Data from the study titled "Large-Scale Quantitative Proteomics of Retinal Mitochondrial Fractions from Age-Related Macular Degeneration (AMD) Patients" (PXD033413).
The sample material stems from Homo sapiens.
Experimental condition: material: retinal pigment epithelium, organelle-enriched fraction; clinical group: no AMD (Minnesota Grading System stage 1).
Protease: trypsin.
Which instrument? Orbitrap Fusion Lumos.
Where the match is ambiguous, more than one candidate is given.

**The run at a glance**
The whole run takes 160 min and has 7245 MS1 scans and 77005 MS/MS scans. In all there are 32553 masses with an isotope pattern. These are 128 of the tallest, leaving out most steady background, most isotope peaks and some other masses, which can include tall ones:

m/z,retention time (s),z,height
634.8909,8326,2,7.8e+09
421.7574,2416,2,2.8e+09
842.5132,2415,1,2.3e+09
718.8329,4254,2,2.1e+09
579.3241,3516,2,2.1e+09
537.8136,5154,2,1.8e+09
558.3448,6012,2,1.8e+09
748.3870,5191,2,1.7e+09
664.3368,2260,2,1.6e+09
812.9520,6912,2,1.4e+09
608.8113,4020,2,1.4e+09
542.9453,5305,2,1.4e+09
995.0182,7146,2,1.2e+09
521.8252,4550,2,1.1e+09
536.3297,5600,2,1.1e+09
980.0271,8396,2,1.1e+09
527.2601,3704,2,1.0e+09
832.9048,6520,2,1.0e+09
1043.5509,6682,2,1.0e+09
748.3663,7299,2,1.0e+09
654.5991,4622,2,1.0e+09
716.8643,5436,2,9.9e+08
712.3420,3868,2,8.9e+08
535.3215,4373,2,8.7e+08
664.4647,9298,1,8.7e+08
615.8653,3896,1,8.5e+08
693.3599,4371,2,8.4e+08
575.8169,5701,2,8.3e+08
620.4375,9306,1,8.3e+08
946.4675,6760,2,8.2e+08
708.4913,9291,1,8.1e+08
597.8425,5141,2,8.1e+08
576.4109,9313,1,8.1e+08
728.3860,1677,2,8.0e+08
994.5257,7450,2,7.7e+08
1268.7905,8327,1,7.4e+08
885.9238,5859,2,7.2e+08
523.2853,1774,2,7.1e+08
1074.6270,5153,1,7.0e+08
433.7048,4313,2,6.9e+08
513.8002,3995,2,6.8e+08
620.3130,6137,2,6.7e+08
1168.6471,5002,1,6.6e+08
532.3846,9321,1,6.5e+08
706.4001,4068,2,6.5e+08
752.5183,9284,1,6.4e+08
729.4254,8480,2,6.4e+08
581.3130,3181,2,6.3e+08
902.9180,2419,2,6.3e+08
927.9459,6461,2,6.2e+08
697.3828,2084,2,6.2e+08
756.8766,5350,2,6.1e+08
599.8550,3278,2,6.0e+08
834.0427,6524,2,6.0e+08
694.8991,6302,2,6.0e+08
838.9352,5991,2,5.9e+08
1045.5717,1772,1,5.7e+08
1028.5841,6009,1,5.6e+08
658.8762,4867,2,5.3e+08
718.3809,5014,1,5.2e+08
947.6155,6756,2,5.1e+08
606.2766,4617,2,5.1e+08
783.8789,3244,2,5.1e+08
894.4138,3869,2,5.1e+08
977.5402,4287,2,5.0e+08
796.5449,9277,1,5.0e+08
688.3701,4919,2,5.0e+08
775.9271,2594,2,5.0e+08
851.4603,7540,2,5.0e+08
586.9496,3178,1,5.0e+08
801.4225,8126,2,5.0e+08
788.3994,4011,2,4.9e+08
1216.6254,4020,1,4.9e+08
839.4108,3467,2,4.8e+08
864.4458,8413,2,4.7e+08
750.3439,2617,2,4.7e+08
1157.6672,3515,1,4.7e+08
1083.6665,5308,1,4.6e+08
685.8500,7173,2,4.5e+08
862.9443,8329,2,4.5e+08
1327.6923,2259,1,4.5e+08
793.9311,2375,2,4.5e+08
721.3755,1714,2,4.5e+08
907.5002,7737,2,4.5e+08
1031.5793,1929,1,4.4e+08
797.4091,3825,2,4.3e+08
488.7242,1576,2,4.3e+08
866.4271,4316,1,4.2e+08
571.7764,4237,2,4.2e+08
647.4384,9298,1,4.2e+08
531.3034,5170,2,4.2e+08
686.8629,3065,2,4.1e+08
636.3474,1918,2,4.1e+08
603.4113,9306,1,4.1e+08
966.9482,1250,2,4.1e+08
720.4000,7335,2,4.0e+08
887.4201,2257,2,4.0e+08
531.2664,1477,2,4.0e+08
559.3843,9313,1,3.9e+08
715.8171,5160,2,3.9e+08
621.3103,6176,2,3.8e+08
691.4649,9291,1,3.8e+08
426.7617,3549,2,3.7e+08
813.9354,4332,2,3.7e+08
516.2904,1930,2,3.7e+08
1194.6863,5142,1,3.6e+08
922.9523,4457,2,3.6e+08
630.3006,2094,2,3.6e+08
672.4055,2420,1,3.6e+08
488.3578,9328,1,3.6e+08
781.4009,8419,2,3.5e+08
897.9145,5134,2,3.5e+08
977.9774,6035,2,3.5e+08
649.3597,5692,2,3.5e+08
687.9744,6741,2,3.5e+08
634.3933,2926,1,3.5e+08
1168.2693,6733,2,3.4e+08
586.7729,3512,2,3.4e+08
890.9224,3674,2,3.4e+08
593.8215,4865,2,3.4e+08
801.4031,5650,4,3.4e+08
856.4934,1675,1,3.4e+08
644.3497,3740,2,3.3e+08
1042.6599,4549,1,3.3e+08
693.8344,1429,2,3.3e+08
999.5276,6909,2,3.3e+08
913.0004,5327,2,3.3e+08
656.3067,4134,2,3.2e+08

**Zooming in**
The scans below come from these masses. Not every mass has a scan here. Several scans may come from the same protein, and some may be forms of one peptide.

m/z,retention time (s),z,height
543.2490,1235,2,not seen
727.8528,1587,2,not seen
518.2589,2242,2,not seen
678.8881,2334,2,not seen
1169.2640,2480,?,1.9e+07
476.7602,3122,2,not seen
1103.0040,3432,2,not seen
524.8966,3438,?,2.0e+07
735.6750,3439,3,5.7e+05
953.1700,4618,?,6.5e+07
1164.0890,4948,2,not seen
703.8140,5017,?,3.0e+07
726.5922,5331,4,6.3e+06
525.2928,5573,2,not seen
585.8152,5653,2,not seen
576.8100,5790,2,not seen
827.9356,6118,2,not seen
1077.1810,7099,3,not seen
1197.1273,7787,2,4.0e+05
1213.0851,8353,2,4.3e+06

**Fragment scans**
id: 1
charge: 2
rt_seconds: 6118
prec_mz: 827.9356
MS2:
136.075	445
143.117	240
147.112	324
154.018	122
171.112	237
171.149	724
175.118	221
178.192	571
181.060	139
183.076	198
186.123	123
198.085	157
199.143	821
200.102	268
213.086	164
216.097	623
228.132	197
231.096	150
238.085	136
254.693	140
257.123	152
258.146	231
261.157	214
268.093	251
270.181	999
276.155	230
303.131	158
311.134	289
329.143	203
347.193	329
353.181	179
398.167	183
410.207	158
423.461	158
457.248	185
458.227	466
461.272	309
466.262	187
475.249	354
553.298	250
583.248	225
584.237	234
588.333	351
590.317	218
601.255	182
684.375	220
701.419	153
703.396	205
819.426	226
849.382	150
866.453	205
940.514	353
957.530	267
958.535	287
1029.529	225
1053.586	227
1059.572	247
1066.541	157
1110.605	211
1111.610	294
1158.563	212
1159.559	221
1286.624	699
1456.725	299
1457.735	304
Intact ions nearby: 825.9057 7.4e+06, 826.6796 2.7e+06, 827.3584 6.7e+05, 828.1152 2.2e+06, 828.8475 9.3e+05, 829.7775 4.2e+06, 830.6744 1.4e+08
Peaks accounted for:
136.075: Imm-Y
147.112: y1
171.149: a2
199.143: b2
228.132: int AVG
261.157: y2
270.181: b3
461.272: y4
590.317: y5
703.396: y6
819.426: precursor-NH3^2+
866.453: y7
1029.529: y8
1158.563: y9
1159.559: y9 M+1
1286.624: y11
1456.725: y13
1457.735: y13 M+1
Likeliest peptide: VVAVGAEYYLESLNK
Estimated confidence: very high
Protein: NADH dehydrogenase [ubiquinone] 1 beta subcomplex subunit 3 (NDUFB3, O43676)

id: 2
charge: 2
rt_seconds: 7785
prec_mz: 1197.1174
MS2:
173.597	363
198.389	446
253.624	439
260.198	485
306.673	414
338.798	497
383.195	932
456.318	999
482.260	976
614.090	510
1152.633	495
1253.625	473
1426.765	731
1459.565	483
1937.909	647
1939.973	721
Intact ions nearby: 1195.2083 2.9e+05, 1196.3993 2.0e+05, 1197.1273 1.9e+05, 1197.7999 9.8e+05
Peaks accounted for:
260.198: y2
383.195: b4
456.318: y4
482.260: b5
1937.909: b17
Likeliest peptide: (-17.03)-QATVVLNC(+57.02)VGPYRFYGEPVIK
Estimated confidence: low
Protein: Saccharopine dehydrogenase-like oxidoreductase (SCCPDH, Q8NBX0), if the peptide is right

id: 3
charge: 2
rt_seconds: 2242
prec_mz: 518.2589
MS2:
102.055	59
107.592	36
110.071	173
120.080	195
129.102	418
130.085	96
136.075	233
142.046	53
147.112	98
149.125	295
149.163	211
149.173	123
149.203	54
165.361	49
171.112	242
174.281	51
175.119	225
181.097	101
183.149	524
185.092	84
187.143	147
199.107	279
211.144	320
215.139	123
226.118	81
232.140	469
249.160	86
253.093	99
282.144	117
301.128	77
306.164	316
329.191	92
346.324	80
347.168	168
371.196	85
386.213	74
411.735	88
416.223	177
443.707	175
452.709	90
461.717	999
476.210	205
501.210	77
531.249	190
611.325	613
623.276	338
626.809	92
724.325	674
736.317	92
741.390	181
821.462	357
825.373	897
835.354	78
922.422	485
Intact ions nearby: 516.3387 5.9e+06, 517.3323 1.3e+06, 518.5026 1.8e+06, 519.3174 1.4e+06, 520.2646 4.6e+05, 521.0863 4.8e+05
Peaks accounted for: none made
Likeliest peptide: unidentified

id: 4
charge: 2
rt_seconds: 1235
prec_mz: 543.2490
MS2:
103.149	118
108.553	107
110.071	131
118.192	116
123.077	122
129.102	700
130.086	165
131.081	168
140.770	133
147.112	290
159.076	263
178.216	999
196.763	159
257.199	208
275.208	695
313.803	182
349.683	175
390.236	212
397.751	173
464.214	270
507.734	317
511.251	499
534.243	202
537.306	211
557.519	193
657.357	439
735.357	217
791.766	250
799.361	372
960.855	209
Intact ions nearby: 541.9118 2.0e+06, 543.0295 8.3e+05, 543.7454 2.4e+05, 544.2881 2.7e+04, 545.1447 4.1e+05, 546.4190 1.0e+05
Peaks accounted for:
129.102: y1-H2O
130.086: y1-NH3
131.081: a2
147.112: y1
159.076: b2
275.208: y2
390.236: y3
464.214: y7^2+
507.734: y8^2+
511.251: precursor-CH4SO^2+
534.243: precursor-H2O^2+
537.306: y4
799.361: y6
Likeliest peptide: ASQDM(+15.99)FDKK
Estimated confidence: very high
Protein: Hydroxymethylglutaryl-CoA synthase, mitochondrial (HMGCS2, P54868)

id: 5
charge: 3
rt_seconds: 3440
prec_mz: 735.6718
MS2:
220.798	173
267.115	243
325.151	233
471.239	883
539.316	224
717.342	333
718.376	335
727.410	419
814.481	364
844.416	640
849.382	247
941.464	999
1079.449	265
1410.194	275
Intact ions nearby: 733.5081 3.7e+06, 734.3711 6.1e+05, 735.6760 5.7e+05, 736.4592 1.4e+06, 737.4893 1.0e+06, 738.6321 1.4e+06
Peaks accounted for:
471.239: y9^2+
844.416: y8
849.382: b8
941.464: y9
Likeliest peptide: AFQSAC(+57.02)ALPSC(+57.02)APPAPSSTER
Estimated confidence: low
Protein: TBC1 domain family member 14 (TBC1D14, Q9P2M4), if the peptide is right

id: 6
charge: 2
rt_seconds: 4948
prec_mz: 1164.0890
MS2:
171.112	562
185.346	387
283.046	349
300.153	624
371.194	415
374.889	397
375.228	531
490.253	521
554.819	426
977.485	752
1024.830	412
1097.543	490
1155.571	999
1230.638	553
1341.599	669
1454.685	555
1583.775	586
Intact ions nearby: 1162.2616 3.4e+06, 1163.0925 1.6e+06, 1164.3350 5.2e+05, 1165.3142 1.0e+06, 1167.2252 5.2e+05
Peaks accounted for:
171.112: b2
300.153: b3
371.194: b4
375.228: y3
490.253: y4
1097.543: y9
1155.571: precursor-NH3^2+
1230.638: b12
1341.599: y11
1454.685: y12
Likeliest peptide: GLEAFGGLKLEDTYTNKDLDK
Estimated confidence: high
Protein: Hydroxymethylglutaryl-CoA synthase, mitochondrial (HMGCS2, P54868)

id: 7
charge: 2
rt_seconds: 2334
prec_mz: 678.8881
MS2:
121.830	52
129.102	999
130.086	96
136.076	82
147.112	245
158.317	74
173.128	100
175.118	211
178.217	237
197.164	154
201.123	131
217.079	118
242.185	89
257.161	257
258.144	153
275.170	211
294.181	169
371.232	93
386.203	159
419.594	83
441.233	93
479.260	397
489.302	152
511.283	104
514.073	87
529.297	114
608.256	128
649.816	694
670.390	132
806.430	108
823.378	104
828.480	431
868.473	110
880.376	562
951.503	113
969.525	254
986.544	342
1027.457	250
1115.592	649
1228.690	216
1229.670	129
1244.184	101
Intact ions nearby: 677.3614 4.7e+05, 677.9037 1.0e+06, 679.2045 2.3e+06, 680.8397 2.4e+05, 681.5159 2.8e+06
Peaks accounted for:
129.102: y1-H2O
130.086: y1-NH3
147.112: y1
242.185: b2
257.161: y2-H2O
258.144: y2-NH3
275.170: y2
371.232: b3
441.233: int TPLE
489.302: y4
511.283: b5-H2O
529.297: b5
828.480: y7
868.473: b8
951.503: b9-H2O
969.525: b9
986.544: y9
1115.592: y10
1228.690: y11
Likeliest peptide: KIEGTPLETIQK
Estimated confidence: very high
Protein: NADH dehydrogenase [ubiquinone] 1 beta subcomplex subunit 3 (NDUFB3, O43676)

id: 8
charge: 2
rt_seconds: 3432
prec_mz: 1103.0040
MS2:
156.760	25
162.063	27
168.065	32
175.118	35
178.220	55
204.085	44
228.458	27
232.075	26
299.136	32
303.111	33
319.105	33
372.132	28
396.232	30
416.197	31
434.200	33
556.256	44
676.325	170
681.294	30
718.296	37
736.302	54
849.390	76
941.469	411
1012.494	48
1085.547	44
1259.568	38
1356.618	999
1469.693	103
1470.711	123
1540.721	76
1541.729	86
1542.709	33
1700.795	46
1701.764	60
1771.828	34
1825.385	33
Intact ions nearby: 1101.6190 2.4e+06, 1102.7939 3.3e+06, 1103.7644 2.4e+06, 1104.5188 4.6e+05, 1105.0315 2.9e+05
Peaks accounted for:
175.118: y1
232.075: int AC(+57.02)
303.111: int AC(+57.02)A
319.105: int SAC(+57.02)
416.197: b4-H2O
434.200: b4
676.325: y6
718.296: b7-H2O
736.302: b7
849.390: b8
941.469: y9
1012.494: y10
1259.568: y12
1356.618: y13
1469.693: y14
1540.721: y15
1541.729: y15 M+1
1700.795: y16
1771.828: y17
Likeliest peptide: AFQSAC(+57.02)ALPSC(+57.02)APPAPSSTER
Estimated confidence: very high
Protein: TBC1 domain family member 14 (TBC1D14, Q9P2M4)

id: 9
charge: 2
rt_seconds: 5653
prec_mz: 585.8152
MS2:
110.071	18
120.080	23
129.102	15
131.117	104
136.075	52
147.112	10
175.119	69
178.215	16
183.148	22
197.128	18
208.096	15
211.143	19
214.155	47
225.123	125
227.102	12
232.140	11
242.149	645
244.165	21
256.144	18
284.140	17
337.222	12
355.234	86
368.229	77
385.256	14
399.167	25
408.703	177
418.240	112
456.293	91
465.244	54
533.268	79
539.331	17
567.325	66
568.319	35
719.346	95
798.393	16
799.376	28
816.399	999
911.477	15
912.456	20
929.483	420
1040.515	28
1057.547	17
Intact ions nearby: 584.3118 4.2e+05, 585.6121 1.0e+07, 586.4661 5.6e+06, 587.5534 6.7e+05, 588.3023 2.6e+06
Peaks accounted for:
175.119: y1
183.148: int LP-CO
211.143: int LP
214.155: a2
225.123: b2-NH3
232.140: y2
242.149: b2
256.144: int PW-CO
284.140: int PW
337.222: b3-H2O
355.234: b3
399.167: int PWD
408.703: y7^2+
418.240: y4
465.244: y8^2+
533.268: y5
719.346: y6
798.393: y7-H2O
799.376: y7-NH3
816.399: y7
911.477: y8-H2O
912.456: y8-NH3
929.483: y8
1040.515: y9-NH3
1057.547: y9
Likeliest peptide: IQLPWDSVGR
Estimated confidence: very high
Protein: Hydroxymethylglutaryl-CoA synthase, mitochondrial (HMGCS2, P54868)

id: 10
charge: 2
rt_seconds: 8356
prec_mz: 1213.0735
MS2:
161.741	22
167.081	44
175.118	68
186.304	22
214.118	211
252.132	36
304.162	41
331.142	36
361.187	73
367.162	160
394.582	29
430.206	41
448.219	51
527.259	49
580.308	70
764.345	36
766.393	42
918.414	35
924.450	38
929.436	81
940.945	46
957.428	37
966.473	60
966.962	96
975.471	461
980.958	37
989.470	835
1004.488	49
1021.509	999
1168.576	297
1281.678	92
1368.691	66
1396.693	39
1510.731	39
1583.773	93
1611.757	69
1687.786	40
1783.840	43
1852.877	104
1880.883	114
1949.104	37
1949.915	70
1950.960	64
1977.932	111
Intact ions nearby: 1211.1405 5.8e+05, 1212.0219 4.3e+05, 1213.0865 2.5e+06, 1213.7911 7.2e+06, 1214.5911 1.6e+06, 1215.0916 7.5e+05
Peaks accounted for:
175.118: y1
214.118: b2
252.132: int PPG
304.162: y2
361.187: b3
367.162: int PPGD
430.206: b4-H2O
448.219: b4
527.259: b5-H2O
580.308: y4
766.393: y5
924.450: y7
940.945: y16^2+
980.958: y17-NH3^2+
989.470: y17^2+
1004.488: y8-NH3
1021.509: y8
1168.576: y9
1396.693: y11
1510.731: y12
1783.840: y15
1880.883: y16
1977.932: y17
Likeliest peptide: VNFSPPGDTNS(+27.99)LFPGTWYLER
Estimated confidence: moderate
Protein: Hydroxymethylglutaryl-CoA synthase, mitochondrial (HMGCS2, P54868), if the peptide is right

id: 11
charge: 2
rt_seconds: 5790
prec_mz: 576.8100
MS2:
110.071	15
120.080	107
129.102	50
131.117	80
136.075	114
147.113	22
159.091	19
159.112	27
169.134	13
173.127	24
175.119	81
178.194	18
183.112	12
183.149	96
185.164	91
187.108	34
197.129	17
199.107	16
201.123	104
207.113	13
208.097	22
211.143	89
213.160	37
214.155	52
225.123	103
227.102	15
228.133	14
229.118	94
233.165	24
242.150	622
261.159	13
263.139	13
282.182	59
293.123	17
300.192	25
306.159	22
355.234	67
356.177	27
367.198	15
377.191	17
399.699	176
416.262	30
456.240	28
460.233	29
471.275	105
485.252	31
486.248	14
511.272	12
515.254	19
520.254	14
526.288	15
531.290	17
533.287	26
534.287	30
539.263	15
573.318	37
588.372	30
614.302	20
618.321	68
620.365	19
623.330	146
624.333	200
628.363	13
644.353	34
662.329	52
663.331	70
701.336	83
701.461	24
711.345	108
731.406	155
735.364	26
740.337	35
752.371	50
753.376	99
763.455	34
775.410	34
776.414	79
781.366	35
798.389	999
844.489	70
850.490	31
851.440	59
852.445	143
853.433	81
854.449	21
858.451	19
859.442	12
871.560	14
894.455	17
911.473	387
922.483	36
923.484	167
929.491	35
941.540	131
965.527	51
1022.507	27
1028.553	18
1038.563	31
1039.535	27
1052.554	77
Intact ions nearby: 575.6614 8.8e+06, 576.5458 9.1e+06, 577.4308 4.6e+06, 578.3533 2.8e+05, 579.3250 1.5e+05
Relative to scan 9, this peptide measures about 18.01 Da lighter. Recurring here: that scan's b2, b3 and y1. Shifted by that mass, divided by the ion's charge: that scan's y5 to 515.254, y6 to 701.336, y7 to 798.389, y7^2+ to 399.699, y8 to 911.473.
Peaks accounted for:
159.091: Imm-W
159.112: int SV-CO
175.119: y1
183.149: int LP-CO
187.108: int SV
211.143: int LP
214.155: a2
225.123: b2-NH3
242.150: b2
355.234: b3
399.699: y7^2+
456.240: y8^2+
515.254: y5
701.336: y6
781.366: y7-NH3
798.389: y7
911.473: y8
1022.507: y9-NH3
1039.535: y9
Likeliest peptide: IQLPWD(-18.01)SVGR
Estimated confidence: moderate
Runners-up: IQLPWDS(-18.01)VGR, very low
Protein: Hydroxymethylglutaryl-CoA synthase, mitochondrial (HMGCS2, P54868)

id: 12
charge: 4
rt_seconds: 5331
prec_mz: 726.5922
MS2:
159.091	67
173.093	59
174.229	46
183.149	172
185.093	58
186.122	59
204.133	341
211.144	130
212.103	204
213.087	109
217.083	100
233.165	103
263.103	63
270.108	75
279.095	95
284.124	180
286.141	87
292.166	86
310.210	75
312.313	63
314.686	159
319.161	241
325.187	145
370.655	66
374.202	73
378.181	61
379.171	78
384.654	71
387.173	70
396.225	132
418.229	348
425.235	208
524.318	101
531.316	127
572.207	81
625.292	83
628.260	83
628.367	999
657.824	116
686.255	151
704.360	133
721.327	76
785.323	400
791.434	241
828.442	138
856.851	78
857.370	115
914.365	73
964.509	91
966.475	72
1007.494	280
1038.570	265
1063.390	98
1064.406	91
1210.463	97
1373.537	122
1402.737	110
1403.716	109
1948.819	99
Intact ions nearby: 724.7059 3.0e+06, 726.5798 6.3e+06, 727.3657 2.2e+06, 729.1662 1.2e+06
Peaks accounted for:
183.149: int PI-CO
186.122: y2-H2O
204.133: y2
211.144: int PI
212.103: int PN
213.087: b4-H2O^2+
217.083: int SE
263.103: int DF
279.095: int YD
292.166: int YK
310.210: int PIV
314.686: y6^2+
319.161: y3
325.187: int PNL
379.171: b4-CH4SO
384.654: b7-NH3^2+
396.225: y7^2+
418.229: y4
531.316: y5
572.207: b5
628.367: y6
686.255: b6
721.327: b7-CH4SO
785.323: b7
791.434: y7
1007.494: y9
1210.463: b10
1373.537: b11
1402.737: y13
Likeliest peptide: GTHM(+15.99)ENVYDFYKPNLASEYPIVDGK
Estimated confidence: very high
Protein: Hydroxymethylglutaryl-CoA synthase, mitochondrial (HMGCS2, P54868)

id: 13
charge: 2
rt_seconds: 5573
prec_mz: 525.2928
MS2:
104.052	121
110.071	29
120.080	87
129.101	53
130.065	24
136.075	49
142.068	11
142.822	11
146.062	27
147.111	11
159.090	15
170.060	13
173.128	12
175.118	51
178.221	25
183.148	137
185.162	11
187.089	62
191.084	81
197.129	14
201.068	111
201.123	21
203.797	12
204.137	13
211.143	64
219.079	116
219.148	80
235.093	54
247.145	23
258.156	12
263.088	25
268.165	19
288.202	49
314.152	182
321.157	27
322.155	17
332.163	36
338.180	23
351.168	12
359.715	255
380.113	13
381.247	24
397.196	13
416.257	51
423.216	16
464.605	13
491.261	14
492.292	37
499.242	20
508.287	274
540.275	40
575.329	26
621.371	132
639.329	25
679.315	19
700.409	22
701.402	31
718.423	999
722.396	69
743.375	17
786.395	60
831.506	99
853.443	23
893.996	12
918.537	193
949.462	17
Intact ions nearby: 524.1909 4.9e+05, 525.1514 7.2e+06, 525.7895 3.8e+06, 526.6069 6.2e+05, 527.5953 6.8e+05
Peaks accounted for:
104.052: Imm-M
136.075: Imm-Y
173.128: int SL-CO
175.118: y1
183.148: int LP-CO
191.084: a2
201.068: b2-H2O
201.123: int SL
211.143: int LP
219.079: b2
268.165: int PIG
314.152: b3-H2O
321.157: y2-NH3
332.163: b3
338.180: y2
359.715: y6^2+
381.247: int LPIG
416.257: y7^2+
491.261: y4-NH3
508.287: y4
621.371: y5
701.402: y6-NH3
718.423: y6
831.506: y7
918.537: y8
Likeliest peptide: MSLPIGIYR
Estimated confidence: very high
Protein: Putative monooxygenase p33MONOX (KIAA1191, Q96A73)

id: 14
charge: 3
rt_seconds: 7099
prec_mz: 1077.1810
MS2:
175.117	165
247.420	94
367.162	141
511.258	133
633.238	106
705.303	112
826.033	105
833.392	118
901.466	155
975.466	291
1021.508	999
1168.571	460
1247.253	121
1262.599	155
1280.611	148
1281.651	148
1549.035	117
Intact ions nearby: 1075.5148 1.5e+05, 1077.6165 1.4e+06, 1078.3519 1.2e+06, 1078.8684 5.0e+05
Peaks accounted for:
175.117: y1
367.162: int PPGD
511.258: y8^2+
705.303: b5
833.392: b6
975.466: y17^2+
1021.508: y8
1168.571: y9
1262.599: b10-H2O
1280.611: b10
1281.651: y10
Likeliest peptide: EQFYHKVNFSPPGDTNSLFPGTWYLER
Estimated confidence: high
Protein: Hydroxymethylglutaryl-CoA synthase, mitochondrial (HMGCS2, P54868)

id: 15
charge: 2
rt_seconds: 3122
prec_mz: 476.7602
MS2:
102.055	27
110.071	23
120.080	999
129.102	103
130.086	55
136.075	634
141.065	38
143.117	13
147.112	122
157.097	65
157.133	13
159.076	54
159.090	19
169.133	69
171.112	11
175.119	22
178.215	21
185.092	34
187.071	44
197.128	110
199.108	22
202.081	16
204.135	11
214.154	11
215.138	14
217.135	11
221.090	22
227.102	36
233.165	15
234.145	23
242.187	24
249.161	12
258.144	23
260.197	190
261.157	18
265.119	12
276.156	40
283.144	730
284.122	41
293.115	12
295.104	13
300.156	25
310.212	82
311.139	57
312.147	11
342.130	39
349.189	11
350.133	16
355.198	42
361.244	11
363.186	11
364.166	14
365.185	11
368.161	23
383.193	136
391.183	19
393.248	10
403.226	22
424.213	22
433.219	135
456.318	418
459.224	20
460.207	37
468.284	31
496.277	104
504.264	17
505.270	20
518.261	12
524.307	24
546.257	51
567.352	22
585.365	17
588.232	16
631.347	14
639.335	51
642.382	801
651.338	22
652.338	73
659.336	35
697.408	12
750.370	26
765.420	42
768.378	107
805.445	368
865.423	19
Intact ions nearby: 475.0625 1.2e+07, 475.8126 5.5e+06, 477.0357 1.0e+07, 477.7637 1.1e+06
Peaks accounted for:
102.055: Imm-E
120.080: Imm-F
129.102: y1-H2O
130.086: y1-NH3
136.075: Imm-Y
147.112: y1
159.076: int GE-CO
169.133: int PV-CO
187.071: int GE
197.128: int PV
199.108: int EP-CO
221.090: int YG
227.102: int EP
242.187: y2-H2O
260.197: y2
283.144: a2
284.122: int GEP
310.212: int PVI
311.139: b2
350.133: int YGE
368.161: b3
383.193: int GEPV
403.226: y7^2+
456.318: y4
567.352: y5-H2O
585.365: y5
642.382: y6
805.445: y7
Likeliest peptide: FYGEPVIK
Estimated confidence: very high
Protein: Saccharopine dehydrogenase-like oxidoreductase (SCCPDH, Q8NBX0)

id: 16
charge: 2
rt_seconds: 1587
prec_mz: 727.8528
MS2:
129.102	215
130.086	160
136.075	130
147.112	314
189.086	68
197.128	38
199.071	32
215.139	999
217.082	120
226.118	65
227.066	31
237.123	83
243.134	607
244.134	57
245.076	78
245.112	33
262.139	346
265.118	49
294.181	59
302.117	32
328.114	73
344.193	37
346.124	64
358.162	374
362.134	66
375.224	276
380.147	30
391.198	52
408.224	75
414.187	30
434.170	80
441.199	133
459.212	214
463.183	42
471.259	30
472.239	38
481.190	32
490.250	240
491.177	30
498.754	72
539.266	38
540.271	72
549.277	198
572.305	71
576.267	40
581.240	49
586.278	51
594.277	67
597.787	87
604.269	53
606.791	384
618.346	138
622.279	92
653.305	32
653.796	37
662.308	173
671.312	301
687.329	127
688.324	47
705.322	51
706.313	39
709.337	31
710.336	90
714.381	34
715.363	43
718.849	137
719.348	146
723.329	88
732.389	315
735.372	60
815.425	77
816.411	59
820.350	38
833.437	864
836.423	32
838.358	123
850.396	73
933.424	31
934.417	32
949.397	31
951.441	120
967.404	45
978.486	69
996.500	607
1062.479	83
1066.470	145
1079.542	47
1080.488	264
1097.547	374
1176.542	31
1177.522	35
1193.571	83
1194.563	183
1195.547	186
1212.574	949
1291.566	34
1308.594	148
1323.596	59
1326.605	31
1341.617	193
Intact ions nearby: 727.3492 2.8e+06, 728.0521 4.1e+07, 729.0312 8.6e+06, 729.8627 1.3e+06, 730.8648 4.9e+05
Relative to scan 6, the neutral mass is about 872.47 Da lighter. Recurring here: that scan's y3, y4, y9 and y11. Shifted by that mass: scan 6's b12 to 358.162 (b3 here).
Peaks accounted for:
129.102: y1-H2O
130.086: y1-NH3
136.075: Imm-Y
147.112: y1
189.086: int DT-CO
199.071: int DT-H2O
215.139: a2
217.082: int DT
227.066: int ED-H2O
237.123: int TY-CO
243.134: b2
245.076: int ED
245.112: y2-NH3
262.139: y2
265.118: int TY
328.114: int EDT-H2O
344.193: int TNK
346.124: int EDT
358.162: b3
362.134: int DTY-H2O
375.224: y3
380.147: int DTY
441.199: b4-H2O
459.212: b4
471.259: int NKDL
472.239: y4-H2O
481.190: int DTYT
490.250: y4
498.754: y8^2+
540.271: y9-H2O^2+
549.277: y9^2+
597.787: y10-H2O^2+
606.791: y10^2+
618.346: y5
662.308: y11-H2O^2+
671.312: y11^2+
714.381: y6-H2O
715.363: y6-NH3
718.849: precursor-H2O^2+
719.348: precursor-NH3^2+
732.389: y6
815.425: y7-H2O
816.411: y7-NH3
833.437: y7
978.486: y8-H2O
996.500: y8
1062.479: b9-H2O
1079.542: y9-H2O
1080.488: b9
1097.547: y9
1176.542: b10-NH3
1193.571: b10
1194.563: y10-H2O
1195.547: y10-NH3
1212.574: y10
1291.566: b11-NH3
1308.594: b11
1323.596: y11-H2O
1341.617: y11
Likeliest peptide: LEDTYTNKDLDK
Estimated confidence: very high
Protein: Hydroxymethylglutaryl-CoA synthase, mitochondrial (HMGCS2, P54868)

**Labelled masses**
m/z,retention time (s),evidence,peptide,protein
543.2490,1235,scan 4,ASQDM(+15.99)FDKK,HMGCS2
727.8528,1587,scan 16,LEDTYTNKDLDK,HMGCS2
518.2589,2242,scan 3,unknown,-
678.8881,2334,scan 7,KIEGTPLETIQK,NDUFB3
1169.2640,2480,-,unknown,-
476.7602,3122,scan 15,FYGEPVIK,SCCPDH
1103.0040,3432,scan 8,AFQSAC(+57.02)ALPSC(+57.02)APPAPSSTER,TBC1D14
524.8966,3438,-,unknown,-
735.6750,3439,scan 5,AFQSAC(+57.02)ALPSC(+57.02)APPAPSSTER (uncertain),"TBC1D14, if the peptide is right"
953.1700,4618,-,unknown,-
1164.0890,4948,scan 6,GLEAFGGLKLEDTYTNKDLDK,HMGCS2
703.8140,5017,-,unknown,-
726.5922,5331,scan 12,GTHM(+15.99)ENVYDFYKPNLASEYPIVDGK,HMGCS2
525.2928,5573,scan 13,MSLPIGIYR,KIAA1191
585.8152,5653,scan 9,IQLPWDSVGR,HMGCS2
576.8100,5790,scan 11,IQLPWD(-18.01)SVGR (site uncertain),HMGCS2
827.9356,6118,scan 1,VVAVGAEYYLESLNK,NDUFB3
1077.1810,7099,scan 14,EQFYHKVNFSPPGDTNSLFPGTWYLER,HMGCS2
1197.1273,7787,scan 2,(-17.03)-QATVVLNC(+57.02)VGPYRFYGEPVIK (uncertain),"SCCPDH, if the peptide is right"
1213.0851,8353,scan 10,VNFSPPGDTNS(+27.99)LFPGTWYLER (uncertain),"HMGCS2, if the peptide is right"

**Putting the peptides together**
- Scans 1 and 7: 2 peptides of NADH dehydrogenase [ubiquinone] 1 beta subcomplex subunit 3 (NDUFB3, O43676). These scans cover residues 23-34 and 79-93 of its 98 residues.
- Scans 4, 6, 9, 11, 12, 14 and 16: 6 peptides of Hydroxymethylglutaryl-CoA synthase, mitochondrial (HMGCS2, P54868). These scans cover residues 117-126, 232-256, 334-354, 359-367 and 468-494 of its 508 residues. Scan 10 may belong here too.